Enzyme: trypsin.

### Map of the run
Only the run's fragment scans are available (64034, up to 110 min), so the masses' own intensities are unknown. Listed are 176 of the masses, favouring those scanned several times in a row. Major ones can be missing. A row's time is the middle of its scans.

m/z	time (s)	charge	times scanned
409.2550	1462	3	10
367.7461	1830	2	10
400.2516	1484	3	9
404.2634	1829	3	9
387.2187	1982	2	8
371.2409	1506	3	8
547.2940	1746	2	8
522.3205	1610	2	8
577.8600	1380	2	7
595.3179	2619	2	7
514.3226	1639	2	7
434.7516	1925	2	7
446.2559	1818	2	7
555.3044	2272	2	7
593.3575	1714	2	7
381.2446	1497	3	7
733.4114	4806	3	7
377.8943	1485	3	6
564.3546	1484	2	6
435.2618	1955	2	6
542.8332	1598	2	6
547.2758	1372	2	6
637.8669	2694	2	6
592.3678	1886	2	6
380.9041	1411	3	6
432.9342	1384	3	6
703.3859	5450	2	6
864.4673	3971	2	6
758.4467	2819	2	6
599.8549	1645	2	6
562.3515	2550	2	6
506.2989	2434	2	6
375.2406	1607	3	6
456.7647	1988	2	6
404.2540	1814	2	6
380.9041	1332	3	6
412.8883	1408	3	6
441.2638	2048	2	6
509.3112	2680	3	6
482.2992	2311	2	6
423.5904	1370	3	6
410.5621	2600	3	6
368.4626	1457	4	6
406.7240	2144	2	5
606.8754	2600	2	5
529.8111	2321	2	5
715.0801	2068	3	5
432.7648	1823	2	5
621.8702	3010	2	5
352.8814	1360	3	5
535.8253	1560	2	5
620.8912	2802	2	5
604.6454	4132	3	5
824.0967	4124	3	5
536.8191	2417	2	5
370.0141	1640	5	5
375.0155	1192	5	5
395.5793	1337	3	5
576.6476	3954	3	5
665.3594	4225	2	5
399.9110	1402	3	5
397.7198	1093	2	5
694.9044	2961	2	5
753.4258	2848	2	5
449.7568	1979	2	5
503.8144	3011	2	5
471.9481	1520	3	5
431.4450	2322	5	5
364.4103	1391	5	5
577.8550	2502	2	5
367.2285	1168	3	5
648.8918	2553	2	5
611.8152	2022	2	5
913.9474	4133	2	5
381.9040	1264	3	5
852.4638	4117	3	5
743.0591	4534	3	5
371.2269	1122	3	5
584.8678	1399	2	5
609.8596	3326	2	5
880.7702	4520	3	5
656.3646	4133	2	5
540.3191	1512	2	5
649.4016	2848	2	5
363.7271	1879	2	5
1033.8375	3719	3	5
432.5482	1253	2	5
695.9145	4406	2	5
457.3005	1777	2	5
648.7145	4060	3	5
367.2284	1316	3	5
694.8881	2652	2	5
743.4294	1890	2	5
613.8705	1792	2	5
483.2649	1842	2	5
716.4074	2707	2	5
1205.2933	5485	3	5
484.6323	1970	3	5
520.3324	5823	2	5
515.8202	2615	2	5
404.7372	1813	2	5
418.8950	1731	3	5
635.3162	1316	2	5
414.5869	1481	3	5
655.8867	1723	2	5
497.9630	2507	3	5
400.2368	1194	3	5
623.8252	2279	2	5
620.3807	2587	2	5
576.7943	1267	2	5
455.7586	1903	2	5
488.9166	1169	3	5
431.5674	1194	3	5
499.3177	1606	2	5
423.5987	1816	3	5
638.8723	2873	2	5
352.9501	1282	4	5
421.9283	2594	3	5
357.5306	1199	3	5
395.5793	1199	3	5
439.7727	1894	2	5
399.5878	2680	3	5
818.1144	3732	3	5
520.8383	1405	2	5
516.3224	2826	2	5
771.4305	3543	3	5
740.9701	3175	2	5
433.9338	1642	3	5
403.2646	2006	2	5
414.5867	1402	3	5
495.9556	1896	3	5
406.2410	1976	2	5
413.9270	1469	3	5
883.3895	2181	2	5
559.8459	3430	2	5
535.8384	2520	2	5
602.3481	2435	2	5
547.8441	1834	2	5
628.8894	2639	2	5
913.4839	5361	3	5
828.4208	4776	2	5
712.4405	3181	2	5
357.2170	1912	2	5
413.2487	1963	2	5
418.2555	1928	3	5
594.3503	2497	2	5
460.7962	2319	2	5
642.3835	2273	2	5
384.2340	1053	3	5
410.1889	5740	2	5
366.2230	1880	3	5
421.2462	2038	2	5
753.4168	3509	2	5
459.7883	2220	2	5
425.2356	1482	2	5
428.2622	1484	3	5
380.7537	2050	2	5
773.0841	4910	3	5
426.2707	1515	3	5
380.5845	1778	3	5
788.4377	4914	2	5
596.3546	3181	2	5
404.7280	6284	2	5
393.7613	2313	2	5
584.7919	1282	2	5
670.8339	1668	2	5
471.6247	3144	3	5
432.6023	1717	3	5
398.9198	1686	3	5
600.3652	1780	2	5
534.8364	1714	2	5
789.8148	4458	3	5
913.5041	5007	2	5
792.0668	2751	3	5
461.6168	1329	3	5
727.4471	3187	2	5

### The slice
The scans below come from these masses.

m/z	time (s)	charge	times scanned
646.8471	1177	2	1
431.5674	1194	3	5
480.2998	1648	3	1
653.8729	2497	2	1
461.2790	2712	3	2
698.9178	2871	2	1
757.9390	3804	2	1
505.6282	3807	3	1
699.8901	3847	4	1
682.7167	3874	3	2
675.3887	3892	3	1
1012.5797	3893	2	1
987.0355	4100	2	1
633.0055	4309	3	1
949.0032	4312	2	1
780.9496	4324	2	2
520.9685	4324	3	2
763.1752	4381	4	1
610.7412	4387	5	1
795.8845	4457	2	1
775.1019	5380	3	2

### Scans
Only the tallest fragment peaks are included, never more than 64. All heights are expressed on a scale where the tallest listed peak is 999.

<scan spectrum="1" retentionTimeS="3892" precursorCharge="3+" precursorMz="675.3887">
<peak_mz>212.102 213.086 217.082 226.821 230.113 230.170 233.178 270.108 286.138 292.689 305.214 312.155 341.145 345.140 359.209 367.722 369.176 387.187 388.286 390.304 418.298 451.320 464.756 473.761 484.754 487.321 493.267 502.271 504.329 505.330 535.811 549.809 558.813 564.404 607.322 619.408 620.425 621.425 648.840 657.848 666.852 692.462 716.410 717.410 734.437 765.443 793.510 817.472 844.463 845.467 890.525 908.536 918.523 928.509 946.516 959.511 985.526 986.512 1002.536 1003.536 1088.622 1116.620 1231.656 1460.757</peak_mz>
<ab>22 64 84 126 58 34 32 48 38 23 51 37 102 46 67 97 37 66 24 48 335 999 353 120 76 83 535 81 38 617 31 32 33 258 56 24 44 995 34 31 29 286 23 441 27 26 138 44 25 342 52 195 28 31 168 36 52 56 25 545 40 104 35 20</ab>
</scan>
Fragment assignments: 451.320: y1 | 564.404: y2 | 621.425: y3 | 692.462: y4 | 793.510: y5 | 908.536: y6 | 418.298: b1 | 505.330: b2 | 717.410: b4 | 845.467: b5 | 946.516: b6 | 1003.536: b7 | 1116.620: b8 | 1231.656: b9 | 1460.757: b12 | 890.525: y6-H2O | 487.321: b2-H2O | 928.509: b6-H2O | 985.526: b7-H2O | 986.512: b7-NH3 | 390.304: a1 | 817.472: a5 | 918.523: a6 | 1088.622: a8 | 212.102: int(QT-H2O) | 213.086: int(PD) | 217.082: int(DT) | 230.113: int(QT) | 286.138: int(GID) | 341.145: int(PDQ) | 345.140: int(DQT) | 387.187: int(TGID) | 305.214: whole tag
Plausible peptides:
* (tmtpro)-ISPDQTGIDTAGIK(tmtpro) (confident, 99%)

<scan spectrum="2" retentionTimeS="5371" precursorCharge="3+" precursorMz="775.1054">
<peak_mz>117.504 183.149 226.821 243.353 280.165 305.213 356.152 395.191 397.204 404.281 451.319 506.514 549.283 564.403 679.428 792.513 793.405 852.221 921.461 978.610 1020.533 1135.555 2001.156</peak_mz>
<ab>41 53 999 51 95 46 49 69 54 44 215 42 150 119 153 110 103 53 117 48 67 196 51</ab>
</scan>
Fragment assignments: 451.319: y1 | 564.403: y2 | 679.428: y3 | 792.513: y4 | 978.610: y6 | 549.283: b2 | 793.405: b4 | 921.461: b6 | 1020.533: b7 | 1135.555: b8 | 305.213: whole tag
Plausible peptides:
* (tmtpro)-DEPFAGVDPISVIDIK(tmtpro) (confident, 99%)

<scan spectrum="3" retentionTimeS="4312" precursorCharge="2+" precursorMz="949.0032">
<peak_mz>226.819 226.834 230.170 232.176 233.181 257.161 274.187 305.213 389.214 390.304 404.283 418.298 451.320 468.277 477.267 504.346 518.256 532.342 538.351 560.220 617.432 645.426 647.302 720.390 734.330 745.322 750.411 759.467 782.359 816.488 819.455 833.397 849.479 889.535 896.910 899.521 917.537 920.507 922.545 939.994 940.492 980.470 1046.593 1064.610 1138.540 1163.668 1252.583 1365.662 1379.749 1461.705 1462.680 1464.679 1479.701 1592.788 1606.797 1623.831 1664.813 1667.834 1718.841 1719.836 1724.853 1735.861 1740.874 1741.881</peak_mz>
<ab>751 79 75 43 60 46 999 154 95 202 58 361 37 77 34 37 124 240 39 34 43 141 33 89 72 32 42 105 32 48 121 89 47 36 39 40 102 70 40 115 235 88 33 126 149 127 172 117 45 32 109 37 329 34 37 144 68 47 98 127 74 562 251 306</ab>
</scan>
Fragment assignments: 274.187: y2 | 389.214: y3 | 518.256: y4 | 647.302: y5 | 734.330: y6 | 833.397: y7 | 980.470: y8 | 1138.540: y10 | 1252.583: y11 | 1365.662: y12 | 1479.701: y13 | 418.298: b1 | 532.342: b2 | 645.426: b3 | 759.467: b4 | 816.488: b5 | 917.537: b6 | 1064.610: b7 | 1163.668: b8 | 1379.749: b10 | 1623.831: b12 | 257.161: y2-NH3 | 1461.705: y13-H2O | 1462.680: y13-NH3 | 899.521: b6-H2O | 1046.593: b7-H2O | 1606.797: b12-NH3 | 390.304: a1 | 504.346: a2 | 617.432: a3 | 939.994: parent-H2O 2+ | 940.492: parent-NH3 2+ | 305.213: whole tag
Plausible peptides:
* (tmtpro)-INLNGTFVSEEDVR (confident, 99%)

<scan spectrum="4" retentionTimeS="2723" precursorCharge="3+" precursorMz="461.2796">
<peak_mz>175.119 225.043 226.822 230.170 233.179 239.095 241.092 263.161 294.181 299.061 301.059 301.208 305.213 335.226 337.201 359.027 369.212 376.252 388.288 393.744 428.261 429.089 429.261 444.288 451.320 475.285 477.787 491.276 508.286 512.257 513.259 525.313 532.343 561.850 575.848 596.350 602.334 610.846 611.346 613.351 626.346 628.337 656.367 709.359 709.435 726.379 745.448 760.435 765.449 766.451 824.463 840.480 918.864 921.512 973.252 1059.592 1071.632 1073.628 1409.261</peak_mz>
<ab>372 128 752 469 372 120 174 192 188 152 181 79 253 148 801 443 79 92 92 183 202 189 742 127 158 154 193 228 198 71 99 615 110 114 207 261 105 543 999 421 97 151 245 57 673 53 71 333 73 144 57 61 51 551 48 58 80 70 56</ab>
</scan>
Fragment assignments: 175.119: y1 | 428.261: y4 | 525.313: y5 | 263.161: y5 2+ | 596.350: y6 | 709.435: y7 | 824.463: y8 | 921.512: y9 | 337.201: b3 2+ | 393.744: b4 2+ | 429.261: b5 2+ | 477.787: b6 2+ | 575.848: b8 2+ | 508.286: y5-NH3 | 656.367: b3-NH3 | 294.181: int(PPV) | 305.213: whole tag
Plausible peptides:
* (tmtpro)-RPDLAPPVGR (confident, 99%)

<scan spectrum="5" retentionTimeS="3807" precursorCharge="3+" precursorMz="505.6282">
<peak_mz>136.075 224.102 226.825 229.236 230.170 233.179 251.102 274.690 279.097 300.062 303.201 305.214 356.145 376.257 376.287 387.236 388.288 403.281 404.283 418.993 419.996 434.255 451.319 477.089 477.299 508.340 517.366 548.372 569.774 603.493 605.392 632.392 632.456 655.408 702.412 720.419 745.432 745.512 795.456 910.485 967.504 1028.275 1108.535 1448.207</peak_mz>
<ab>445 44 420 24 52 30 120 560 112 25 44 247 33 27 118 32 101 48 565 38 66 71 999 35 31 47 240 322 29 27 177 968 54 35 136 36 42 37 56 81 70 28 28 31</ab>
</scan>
Fragment assignments: 451.319: y1 | 548.372: y2 | 274.690: y2 2+ | 605.392: y3 | 303.201: y3 2+ | 720.419: y4 | 404.283: b1 | 517.366: b2 | 632.392: b3 | 795.456: b4 | 910.485: b5 | 967.504: b6 | 702.412: y4-H2O | 376.287: a1 | 251.102: int(DY-CO) | 279.097: int(DY) | 136.075: immonium Y | 305.214: whole tag
Plausible peptides:
* (tmtpro)-VLDYDGPK(tmtpro) (confident, 99%)

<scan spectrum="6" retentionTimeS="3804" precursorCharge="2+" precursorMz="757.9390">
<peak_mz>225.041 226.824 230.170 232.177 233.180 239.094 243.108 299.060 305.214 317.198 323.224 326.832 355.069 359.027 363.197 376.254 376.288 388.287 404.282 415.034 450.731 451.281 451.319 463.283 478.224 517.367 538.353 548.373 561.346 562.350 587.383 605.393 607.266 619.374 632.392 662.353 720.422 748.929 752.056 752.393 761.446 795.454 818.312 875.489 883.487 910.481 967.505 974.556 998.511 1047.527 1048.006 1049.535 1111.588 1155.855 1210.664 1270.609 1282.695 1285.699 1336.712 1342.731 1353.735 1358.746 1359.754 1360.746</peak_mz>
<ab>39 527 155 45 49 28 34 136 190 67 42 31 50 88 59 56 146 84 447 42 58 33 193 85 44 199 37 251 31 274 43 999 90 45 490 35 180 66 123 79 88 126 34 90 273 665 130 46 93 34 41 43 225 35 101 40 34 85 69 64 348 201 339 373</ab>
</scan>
Same neutral mass as scan 5, at another charge and at about the same time. The peaks in common include scan 5's b3, b4, b5, b6, y1, y2, y3 and y4.
Fragment assignments: 451.319: y1 | 548.373: y2 | 605.393: y3 | 720.422: y4 | 883.487: y5 | 998.511: y6 | 1111.588: y7 | 404.282: b1 | 517.367: b2 | 632.392: b3 | 795.454: b4 | 910.481: b5 | 967.505: b6 | 587.383: y3-H2O | 376.288: a1 | 748.929: parent-H2O 2+ | 305.214: whole tag
Plausible peptides:
* (tmtpro)-VLDYDGPK(tmtpro) (confident, 99%)

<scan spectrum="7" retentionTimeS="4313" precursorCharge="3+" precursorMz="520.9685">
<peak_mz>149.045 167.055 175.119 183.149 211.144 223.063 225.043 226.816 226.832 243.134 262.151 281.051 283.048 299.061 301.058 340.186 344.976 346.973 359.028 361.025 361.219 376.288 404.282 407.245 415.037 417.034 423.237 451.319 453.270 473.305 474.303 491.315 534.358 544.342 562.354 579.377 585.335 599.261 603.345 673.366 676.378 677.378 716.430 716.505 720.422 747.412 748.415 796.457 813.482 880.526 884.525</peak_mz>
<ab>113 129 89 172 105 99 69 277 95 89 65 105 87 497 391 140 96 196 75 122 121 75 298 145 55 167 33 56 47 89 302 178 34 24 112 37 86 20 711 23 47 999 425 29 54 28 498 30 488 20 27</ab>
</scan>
Fragment assignments: 175.119: y1 | 262.151: y2 | 361.219: y3 | 474.303: y4 | 603.345: y5 | 716.430: y6 | 813.482: y7 | 407.245: y7 2+ | 884.525: y8 | 404.282: b1 | 491.315: b2 | 562.354: b3 | 677.378: b4 | 748.415: b5 | 585.335: y5-H2O | 796.457: y7-NH3 | 473.305: b2-H2O | 544.342: b3-H2O | 376.288: a1 | 534.358: a3 | 720.422: a5 | 183.149: int(PL-CO) | 211.144: int(PL) | 243.134: int(LE) | 340.186: int(PLE) | 453.270: int(PLEL)
Plausible peptides:
* (tmtpro)-VSADAPLELVSR (confident, 99%)

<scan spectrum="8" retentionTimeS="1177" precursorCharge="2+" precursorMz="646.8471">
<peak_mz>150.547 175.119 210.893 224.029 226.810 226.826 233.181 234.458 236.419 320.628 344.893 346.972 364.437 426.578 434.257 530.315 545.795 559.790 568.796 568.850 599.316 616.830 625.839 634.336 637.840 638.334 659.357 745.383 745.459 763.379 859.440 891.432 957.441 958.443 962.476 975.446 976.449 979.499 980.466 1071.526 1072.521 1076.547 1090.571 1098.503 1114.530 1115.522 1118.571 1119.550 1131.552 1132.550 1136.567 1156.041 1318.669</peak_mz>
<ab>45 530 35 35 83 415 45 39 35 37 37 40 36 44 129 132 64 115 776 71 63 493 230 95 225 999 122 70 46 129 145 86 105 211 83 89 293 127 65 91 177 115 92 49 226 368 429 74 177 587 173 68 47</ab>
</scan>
Fragment assignments: 175.119: y1 | 530.315: y4 | 659.357: y5 | 859.440: y7 | 434.257: b1 | 634.336: b3 | 763.379: b4 | 891.432: b5 | 962.476: b6 | 1118.571: b7 | 559.790: b7 2+ | 637.840: parent-H2O 2+ | 638.334: parent-NH3 2+
Plausible peptides:
* (tmtpro)-EAEEQARR (confident, 98%)

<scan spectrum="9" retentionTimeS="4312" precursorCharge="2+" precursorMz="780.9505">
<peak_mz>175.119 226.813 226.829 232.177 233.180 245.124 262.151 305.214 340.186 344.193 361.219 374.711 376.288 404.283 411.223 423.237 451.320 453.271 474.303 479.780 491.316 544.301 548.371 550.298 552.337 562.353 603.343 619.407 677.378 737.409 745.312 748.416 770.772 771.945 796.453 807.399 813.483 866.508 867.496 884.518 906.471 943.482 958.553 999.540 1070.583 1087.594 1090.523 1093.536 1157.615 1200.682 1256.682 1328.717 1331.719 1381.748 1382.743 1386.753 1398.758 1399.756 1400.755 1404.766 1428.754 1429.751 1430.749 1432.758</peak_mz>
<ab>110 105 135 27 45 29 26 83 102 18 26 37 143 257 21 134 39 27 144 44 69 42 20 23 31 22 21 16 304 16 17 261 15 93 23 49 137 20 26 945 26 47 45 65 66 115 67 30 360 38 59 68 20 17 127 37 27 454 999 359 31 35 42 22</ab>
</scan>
Same neutral mass as scan 7, in a different charge state and at about the same time. The peaks in common include that scan's b5, y1, y2, y3, y4, y5, y7 and y8.
Fragment assignments: 175.119: y1 | 262.151: y2 | 361.219: y3 | 474.303: y4 | 603.343: y5 | 813.483: y7 | 884.518: y8 | 999.540: y9 | 1070.583: y10 | 1157.615: y11 | 404.283: b1 | 491.316: b2 | 562.353: b3 | 677.378: b4 | 748.416: b5 | 958.553: b7 | 1087.594: b8 | 1200.682: b9 | 245.124: y2-NH3 | 344.193: y3-NH3 | 796.453: y7-NH3 | 866.508: y8-H2O | 867.496: y8-NH3 | 376.288: a1 | 771.945: parent-H2O 2+ | 340.186: int(PLE) | 411.223: int(APLE) | 453.271: int(PLEL) | 552.337: int(PLELV) | 305.214: whole tag
Plausible peptides:
* (tmtpro)-VSADAPLELVSR (confident, 99%)

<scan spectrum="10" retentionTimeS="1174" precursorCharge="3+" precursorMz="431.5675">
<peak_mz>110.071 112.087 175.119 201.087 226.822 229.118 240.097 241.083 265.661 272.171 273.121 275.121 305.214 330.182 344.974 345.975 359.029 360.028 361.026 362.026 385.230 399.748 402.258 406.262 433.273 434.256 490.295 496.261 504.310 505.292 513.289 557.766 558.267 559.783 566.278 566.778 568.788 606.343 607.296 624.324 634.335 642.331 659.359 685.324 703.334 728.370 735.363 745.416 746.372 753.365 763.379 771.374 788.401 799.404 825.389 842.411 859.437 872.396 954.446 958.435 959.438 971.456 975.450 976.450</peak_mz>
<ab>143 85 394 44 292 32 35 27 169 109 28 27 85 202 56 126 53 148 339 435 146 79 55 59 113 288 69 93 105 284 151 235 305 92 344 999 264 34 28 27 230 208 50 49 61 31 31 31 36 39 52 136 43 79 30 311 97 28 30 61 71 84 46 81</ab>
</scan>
The same neutral mass as scan 8, at another charge and at about the same time. Shared peaks include scan 8's b1, b3, b4, y1, y5 and y7.
Fragment assignments: 175.119: y1 | 402.258: y3 | 265.661: y4 2+ | 659.359: y5 | 330.182: y5 2+ | 788.401: y6 | 859.437: y7 | 434.256: b1 | 505.292: b2 | 634.335: b3 | 763.379: b4 | 385.230: y3-NH3 | 513.289: y4-NH3 | 642.331: y5-NH3 | 771.374: y6-NH3 | 842.411: y7-NH3 | 406.262: a1 | 606.343: a3 | 112.087: immonium R-NH3 | 305.214: whole tag
Plausible peptides:
* (tmtpro)-EAEEQARR (confident, 99%)

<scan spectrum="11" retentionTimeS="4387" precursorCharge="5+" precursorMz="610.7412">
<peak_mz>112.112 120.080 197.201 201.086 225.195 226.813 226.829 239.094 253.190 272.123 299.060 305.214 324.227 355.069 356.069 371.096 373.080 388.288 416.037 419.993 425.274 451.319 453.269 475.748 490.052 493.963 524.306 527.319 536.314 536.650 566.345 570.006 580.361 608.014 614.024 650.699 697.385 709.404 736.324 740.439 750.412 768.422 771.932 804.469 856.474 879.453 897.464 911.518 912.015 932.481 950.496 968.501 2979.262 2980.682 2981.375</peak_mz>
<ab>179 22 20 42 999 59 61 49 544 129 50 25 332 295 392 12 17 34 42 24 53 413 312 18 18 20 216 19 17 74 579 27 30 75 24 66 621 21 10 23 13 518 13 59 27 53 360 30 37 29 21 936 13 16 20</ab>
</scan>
Fragment assignments: 451.319: y1 | 580.361: y2 | 709.404: y3 | 856.474: y4 | 740.439: b8 2+ | 493.963: b8 3+ | 804.469: b9 2+ | 536.650: b9 3+ | 911.518: b11 2+ | 608.014: b11 3+ | 650.699: b12 3+ | 120.080: immonium F | 305.214: whole tag | 912.015: b11 2+ 13C
Plausible peptides:
* (tmtpro)-K(tmtpro)RGDDVTVQVDQIMFEEK(tmtpro) (probable, 90%)

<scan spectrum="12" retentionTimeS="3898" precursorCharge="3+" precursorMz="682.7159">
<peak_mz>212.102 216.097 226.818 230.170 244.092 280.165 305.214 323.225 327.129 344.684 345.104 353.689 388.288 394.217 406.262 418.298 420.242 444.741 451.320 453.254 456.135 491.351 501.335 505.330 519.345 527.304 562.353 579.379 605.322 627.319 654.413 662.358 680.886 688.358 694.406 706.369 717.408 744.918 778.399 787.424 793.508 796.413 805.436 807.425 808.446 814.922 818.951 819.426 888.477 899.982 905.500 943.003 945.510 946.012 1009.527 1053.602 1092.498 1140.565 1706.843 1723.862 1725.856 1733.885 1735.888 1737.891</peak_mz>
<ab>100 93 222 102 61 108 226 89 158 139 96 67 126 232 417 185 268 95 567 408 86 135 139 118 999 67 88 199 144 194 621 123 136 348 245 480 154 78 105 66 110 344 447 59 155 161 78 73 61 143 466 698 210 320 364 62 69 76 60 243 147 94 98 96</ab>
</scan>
Fragment assignments: 451.320: y1 | 793.508: y5 | 814.922: y13 2+ | 418.298: b1 | 505.330: b2 | 717.408: b4 | 305.214: whole tag
Plausible peptides:
* (tmtpro)-ISPDQTGIDTAGIK(tmtpro) with a sodium ion in place of a proton (+21.982 Da); the site is not settled (possible, 40%)

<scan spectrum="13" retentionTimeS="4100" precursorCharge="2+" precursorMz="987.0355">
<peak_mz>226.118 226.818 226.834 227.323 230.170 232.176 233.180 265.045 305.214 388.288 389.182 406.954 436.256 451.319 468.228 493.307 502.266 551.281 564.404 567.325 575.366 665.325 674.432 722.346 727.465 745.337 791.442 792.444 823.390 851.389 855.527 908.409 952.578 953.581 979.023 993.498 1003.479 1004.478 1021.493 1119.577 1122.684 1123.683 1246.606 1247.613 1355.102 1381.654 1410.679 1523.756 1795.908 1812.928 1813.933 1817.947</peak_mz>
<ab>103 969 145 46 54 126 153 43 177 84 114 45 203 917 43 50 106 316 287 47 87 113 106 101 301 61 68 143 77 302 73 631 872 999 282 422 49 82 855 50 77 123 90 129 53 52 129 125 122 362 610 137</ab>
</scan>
Fragment assignments: 451.319: y1 | 564.404: y2 | 727.465: y3 | 855.527: y4 | 952.578: y5 | 1122.684: y7 | 436.256: b1 | 551.281: b2 | 665.325: b3 | 722.346: b4 | 851.389: b5 | 908.409: b6 | 1021.493: b7 | 1246.606: b9 | 1003.479: b7-H2O | 823.390: a5 | 993.498: a7 | 226.118: int(PQ) | 389.182: int(PQY) | 502.266: int(LPQY) | 305.214: whole tag | 953.581: y5 13C | 1247.613: b9 13C
Plausible peptides:
* (tmtpro)-MDNGEGLPQYIK(tmtpro) (confident, 99%)

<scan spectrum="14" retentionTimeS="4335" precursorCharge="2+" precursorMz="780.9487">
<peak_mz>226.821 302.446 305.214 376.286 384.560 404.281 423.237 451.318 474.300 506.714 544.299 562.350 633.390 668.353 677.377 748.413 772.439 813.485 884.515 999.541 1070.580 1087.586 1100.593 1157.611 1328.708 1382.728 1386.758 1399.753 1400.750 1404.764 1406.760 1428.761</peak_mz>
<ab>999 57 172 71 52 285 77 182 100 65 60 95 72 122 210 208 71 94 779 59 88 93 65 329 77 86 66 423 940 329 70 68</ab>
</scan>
Same neutral mass as scan 7, at another charge and at about the same time. Recurring here: scan 7's b1, b3, b4, b5, y4, y7 and y8.
Fragment assignments: 474.300: y4 | 813.485: y7 | 884.515: y8 | 999.541: y9 | 1070.580: y10 | 1157.611: y11 | 404.281: b1 | 562.350: b3 | 677.377: b4 | 748.413: b5 | 1087.586: b8 | 376.286: a1 | 772.439: parent-NH3 2+ | 305.214: whole tag
Plausible peptides:
* (tmtpro)-VSADAPLELVSR (confident, 99%)

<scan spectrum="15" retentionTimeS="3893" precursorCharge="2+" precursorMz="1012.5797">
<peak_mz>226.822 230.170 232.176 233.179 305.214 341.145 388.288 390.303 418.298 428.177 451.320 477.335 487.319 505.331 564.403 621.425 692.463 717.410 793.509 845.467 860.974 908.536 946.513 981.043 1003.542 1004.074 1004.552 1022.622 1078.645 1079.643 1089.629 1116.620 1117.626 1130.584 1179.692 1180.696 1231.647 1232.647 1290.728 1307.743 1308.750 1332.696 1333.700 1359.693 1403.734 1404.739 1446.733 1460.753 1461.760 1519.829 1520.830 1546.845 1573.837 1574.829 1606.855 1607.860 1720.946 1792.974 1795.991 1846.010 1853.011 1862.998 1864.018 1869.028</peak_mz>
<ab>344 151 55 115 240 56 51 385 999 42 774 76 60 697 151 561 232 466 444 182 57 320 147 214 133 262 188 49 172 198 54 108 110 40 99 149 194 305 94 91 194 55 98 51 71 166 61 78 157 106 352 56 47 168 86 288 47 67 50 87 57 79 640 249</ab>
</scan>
The same neutral mass as scan 1, in a different charge state and at about the same time. Shared peaks include scan 1's b9, b12, y1, y2, y3, y4, y5 and y6.
Fragment assignments: 451.320: y1 | 564.403: y2 | 621.425: y3 | 692.463: y4 | 793.509: y5 | 908.536: y6 | 1078.645: y8 | 1179.692: y9 | 1307.743: y10 | 1519.829: y12 | 1606.855: y13 | 418.298: b1 | 505.331: b2 | 717.410: b4 | 845.467: b5 | 946.513: b6 | 1003.542: b7 | 1116.620: b8 | 1231.647: b9 | 1332.696: b10 | 1403.734: b11 | 1460.753: b12 | 1573.837: b13 | 1290.728: y10-NH3 | 487.319: b2-H2O | 390.303: a1 | 477.335: a2 | 1004.074: parent-NH3 2+ | 341.145: int(PDQ) | 428.177: int(SPDQ) | 305.214: whole tag | 1079.643: y8 13C | 1117.626: b8 13C
Plausible peptides:
* (tmtpro)-ISPDQTGIDTAGIK(tmtpro) (confident, 99%)

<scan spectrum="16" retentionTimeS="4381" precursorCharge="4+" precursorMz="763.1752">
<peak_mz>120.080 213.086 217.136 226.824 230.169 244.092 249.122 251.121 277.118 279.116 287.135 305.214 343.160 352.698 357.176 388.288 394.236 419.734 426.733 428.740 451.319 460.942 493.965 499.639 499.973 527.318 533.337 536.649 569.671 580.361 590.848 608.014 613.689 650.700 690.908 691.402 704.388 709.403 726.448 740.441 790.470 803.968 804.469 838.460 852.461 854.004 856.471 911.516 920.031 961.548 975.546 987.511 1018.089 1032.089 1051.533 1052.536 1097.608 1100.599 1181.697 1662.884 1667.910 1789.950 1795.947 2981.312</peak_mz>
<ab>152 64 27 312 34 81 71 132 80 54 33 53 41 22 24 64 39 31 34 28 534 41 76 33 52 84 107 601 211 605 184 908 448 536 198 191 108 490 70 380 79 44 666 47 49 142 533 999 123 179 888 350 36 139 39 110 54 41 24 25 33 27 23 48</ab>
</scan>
The same neutral mass as scan 11, in a different charge state and at about the same time. Recurring here: scan 11's b9 3+, b11 2+, b11 3+, b12 3+, y1, y2, y3 and y4.
Fragment assignments: 451.319: y1 | 580.361: y2 | 709.403: y3 | 856.471: y4 | 428.740: y4 2+ | 987.511: y5 | 1100.599: y6 | 533.337: b4 2+ | 590.848: b5 2+ | 394.236: b5 3+ | 690.908: b7 2+ | 460.942: b7 3+ | 740.441: b8 2+ | 493.965: b8 3+ | 804.469: b9 2+ | 536.649: b9 3+ | 854.004: b10 2+ | 569.671: b10 3+ | 911.516: b11 2+ | 608.014: b11 3+ | 975.546: b12 2+ | 650.700: b12 3+ | 1032.089: b13 2+ | 1097.608: b14 2+ | 838.460: y4-H2O | 419.734: y4-H2O 2+ | 244.092: int(DQ) | 249.122: int(FE-CO) | 251.121: int(MF-CO) | 277.118: int(FE) | 279.116: int(MF) | 343.160: int(QVD) | 357.176: int(DQI) | 120.080: immonium F | 305.214: whole tag
Plausible peptides:
* (tmtpro)-K(tmtpro)RGDDVTVQVDQIMFEEK(tmtpro) (confident, 99%)

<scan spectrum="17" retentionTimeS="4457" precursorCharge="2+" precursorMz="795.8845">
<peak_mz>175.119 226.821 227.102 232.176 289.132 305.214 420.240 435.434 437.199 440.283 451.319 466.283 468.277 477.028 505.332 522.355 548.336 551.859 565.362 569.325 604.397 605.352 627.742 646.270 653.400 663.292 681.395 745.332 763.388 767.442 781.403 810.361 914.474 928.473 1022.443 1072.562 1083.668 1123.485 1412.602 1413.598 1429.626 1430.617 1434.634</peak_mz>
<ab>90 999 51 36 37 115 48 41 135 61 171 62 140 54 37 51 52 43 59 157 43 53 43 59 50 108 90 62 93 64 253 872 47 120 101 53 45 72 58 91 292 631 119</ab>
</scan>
Fragment assignments: 175.119: y1 | 437.199: y3 | 663.292: y5 | 810.361: y6 | 1022.443: y8 | 1123.485: y9 | 468.277: b1 | 569.325: b2 | 781.403: b4 | 928.473: b5 | 289.132: y2-NH3 | 646.270: y5-NH3 | 763.388: b4-H2O | 440.283: a1 | 305.214: whole tag
Plausible peptides:
* (tmtpro)-YTPDFPEMMR (confident, 99%)

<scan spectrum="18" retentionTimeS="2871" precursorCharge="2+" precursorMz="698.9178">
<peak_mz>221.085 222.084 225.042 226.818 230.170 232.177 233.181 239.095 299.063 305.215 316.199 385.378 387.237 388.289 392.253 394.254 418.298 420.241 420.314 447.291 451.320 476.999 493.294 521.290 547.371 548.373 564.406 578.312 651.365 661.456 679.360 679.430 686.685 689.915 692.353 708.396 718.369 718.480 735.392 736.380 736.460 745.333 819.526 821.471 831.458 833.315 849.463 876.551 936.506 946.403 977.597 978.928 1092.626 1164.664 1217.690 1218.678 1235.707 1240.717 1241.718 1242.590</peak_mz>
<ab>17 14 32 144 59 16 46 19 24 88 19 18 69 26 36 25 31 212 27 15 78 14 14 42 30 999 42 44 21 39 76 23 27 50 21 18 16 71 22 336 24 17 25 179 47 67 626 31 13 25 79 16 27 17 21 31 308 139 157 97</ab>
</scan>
Fragment assignments: 451.320: y1 | 548.373: y2 | 661.456: y3 | 718.480: y4 | 819.526: y5 | 876.551: y6 | 977.597: y7 | 420.241: b1 | 521.290: b2 | 578.312: b3 | 679.360: b4 | 736.380: b5 | 849.463: b6 | 718.369: b5-H2O | 831.458: b6-H2O | 493.294: a2 | 651.365: a4 | 821.471: a6 | 689.915: parent-H2O 2+ | 305.215: whole tag
Plausible peptides:
* (tmtpro)-DTGTGIPK(tmtpro) (confident, 99%)

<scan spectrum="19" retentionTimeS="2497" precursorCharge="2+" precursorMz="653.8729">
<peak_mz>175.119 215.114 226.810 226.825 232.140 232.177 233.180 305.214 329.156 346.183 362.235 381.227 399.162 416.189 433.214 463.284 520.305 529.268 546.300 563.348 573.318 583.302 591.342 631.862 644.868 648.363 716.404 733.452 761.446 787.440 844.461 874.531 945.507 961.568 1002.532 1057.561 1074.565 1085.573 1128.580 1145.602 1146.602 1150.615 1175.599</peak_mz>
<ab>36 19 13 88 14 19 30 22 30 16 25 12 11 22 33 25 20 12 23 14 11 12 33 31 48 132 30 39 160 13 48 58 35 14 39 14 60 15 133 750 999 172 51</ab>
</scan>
Fragment assignments: 175.119: y1 | 232.140: y2 | 346.183: y3 | 433.214: y4 | 546.300: y5 | 716.404: y7 | 787.440: y8 | 844.461: y9 | 945.507: y10 | 362.235: b1 | 463.284: b2 | 520.305: b3 | 591.342: b4 | 648.363: b5 | 761.446: b6 | 874.531: b7 | 961.568: b8 | 215.114: y2-NH3 | 329.156: y3-NH3 | 416.189: y4-NH3 | 529.268: y5-NH3 | 563.348: a4 | 733.452: a6 | 644.868: parent-H2O 2+ | 305.214: whole tag
Plausible peptides:
* (tmtpro)-GTGAGIISNGR (confident, 99%)

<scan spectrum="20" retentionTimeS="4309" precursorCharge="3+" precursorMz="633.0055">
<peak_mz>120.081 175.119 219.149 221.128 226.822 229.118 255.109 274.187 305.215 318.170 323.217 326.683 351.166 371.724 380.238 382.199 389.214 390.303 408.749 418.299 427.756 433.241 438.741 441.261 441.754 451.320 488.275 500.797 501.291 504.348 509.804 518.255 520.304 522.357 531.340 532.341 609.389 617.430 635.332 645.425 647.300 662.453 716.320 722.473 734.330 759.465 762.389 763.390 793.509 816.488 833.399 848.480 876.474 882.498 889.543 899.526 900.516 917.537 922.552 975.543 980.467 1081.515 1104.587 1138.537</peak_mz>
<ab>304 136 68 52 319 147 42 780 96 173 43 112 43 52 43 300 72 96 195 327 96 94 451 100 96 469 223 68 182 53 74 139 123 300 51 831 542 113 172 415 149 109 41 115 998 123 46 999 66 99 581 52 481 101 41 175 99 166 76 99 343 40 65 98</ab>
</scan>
Same neutral mass as scan 3, in a different charge state and at about the same time. The peaks in common include scan 3's y2, y3, y4, y5, y6, y7, y8 and y10.
Fragment assignments: 175.119: y1 | 274.187: y2 | 389.214: y3 | 518.255: y4 | 647.300: y5 | 734.330: y6 | 833.399: y7 | 980.467: y8 | 1081.515: y9 | 1138.537: y10 | 418.299: b1 | 532.341: b2 | 645.425: b3 | 759.465: b4 | 816.488: b5 | 917.537: b6 | 716.320: y6-H2O | 899.526: b6-H2O | 900.516: b6-NH3 | 390.303: a1 | 504.348: a2 | 617.430: a3 | 889.543: a6 | 120.081: immonium F | 305.215: whole tag
Plausible peptides:
* (tmtpro)-INLNGTFVSEEDVR (confident, 99%)

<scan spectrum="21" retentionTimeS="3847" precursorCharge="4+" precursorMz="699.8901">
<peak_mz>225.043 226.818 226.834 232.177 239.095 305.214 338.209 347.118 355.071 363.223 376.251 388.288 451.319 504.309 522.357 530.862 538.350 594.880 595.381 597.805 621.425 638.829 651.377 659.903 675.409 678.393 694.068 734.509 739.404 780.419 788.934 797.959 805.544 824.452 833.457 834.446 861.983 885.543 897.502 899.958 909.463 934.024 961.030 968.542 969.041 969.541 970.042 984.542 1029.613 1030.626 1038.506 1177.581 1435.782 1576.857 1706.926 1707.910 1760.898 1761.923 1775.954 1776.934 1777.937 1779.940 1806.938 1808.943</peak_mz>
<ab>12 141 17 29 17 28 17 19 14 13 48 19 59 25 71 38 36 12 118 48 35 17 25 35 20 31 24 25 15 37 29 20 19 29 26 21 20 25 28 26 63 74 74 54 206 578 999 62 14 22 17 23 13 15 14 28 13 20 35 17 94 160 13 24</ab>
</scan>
Fragment assignments: 451.319: y1 | 538.350: y2 | 675.409: y3 | 338.209: y3 2+ | 885.543: y5 | 834.446: b10 2+ | 899.958: b11 2+ | 305.214: whole tag
Plausible peptides:
* (tmtpro)-N(deam)GDGISQK(tmtpro)EEMIPLHSK(tmtpro) (possible, 50%)
* (tmtpro)-NGDGISQ(deam)K(tmtpro)EEMIPLHSK(tmtpro) (unlikely, 10%)

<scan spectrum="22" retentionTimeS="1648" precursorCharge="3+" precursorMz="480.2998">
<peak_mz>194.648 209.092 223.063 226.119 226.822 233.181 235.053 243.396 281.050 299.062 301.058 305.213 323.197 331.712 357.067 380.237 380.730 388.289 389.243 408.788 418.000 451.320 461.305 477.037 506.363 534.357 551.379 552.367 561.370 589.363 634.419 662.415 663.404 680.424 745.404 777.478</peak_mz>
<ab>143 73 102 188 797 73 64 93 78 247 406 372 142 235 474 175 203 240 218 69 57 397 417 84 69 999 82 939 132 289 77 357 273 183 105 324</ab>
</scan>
Fragment assignments: 451.320: y1 | 552.367: y2 | 680.424: y3 | 777.478: y4 | 389.243: y4 2+ | 534.357: b2 | 662.415: b3 | 331.712: b3 2+ | 380.237: b4 2+ | 663.404: y3-NH3 | 380.730: y4-NH3 2+ | 323.197: b3-NH3 2+ | 506.363: a2 | 634.419: a3 | 226.119: int(QP) | 561.370: int(K(tmtpro)Q) | 305.213: whole tag
Plausible peptides:
* TK(tmtpro)QPQTK(tmtpro) (confident, 98%)

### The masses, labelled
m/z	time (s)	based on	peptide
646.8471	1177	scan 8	(tmtpro)-EAEEQARR
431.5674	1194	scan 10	(tmtpro)-EAEEQARR
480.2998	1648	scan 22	TK(tmtpro)QPQTK(tmtpro)
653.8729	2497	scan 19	(tmtpro)-GTGAGIISNGR
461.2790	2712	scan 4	(tmtpro)-RPDLAPPVGR
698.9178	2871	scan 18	(tmtpro)-DTGTGIPK(tmtpro)
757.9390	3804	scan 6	(tmtpro)-VLDYDGPK(tmtpro)
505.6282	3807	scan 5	(tmtpro)-VLDYDGPK(tmtpro)
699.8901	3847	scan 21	(tmtpro)-N(deam)GDGISQK(tmtpro)EEMIPLHSK(tmtpro) (only a guess)
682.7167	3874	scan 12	(tmtpro)-ISPDQTGIDTAGIK(tmtpro) and a sodium ion in place of a proton (+21.982 Da), position not fixed by the fragments (only a guess)
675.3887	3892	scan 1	(tmtpro)-ISPDQTGIDTAGIK(tmtpro)
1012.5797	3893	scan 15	(tmtpro)-ISPDQTGIDTAGIK(tmtpro)
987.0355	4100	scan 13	(tmtpro)-MDNGEGLPQYIK(tmtpro)
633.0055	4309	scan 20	(tmtpro)-INLNGTFVSEEDVR
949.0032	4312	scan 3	(tmtpro)-INLNGTFVSEEDVR
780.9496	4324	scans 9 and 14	(tmtpro)-VSADAPLELVSR
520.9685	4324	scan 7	(tmtpro)-VSADAPLELVSR
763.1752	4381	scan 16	(tmtpro)-K(tmtpro)RGDDVTVQVDQIMFEEK(tmtpro)
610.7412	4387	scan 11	(tmtpro)-K(tmtpro)RGDDVTVQVDQIMFEEK(tmtpro)
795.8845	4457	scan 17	(tmtpro)-YTPDFPEMMR
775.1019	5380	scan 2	(tmtpro)-DEPFAGVDPISVIDIK(tmtpro)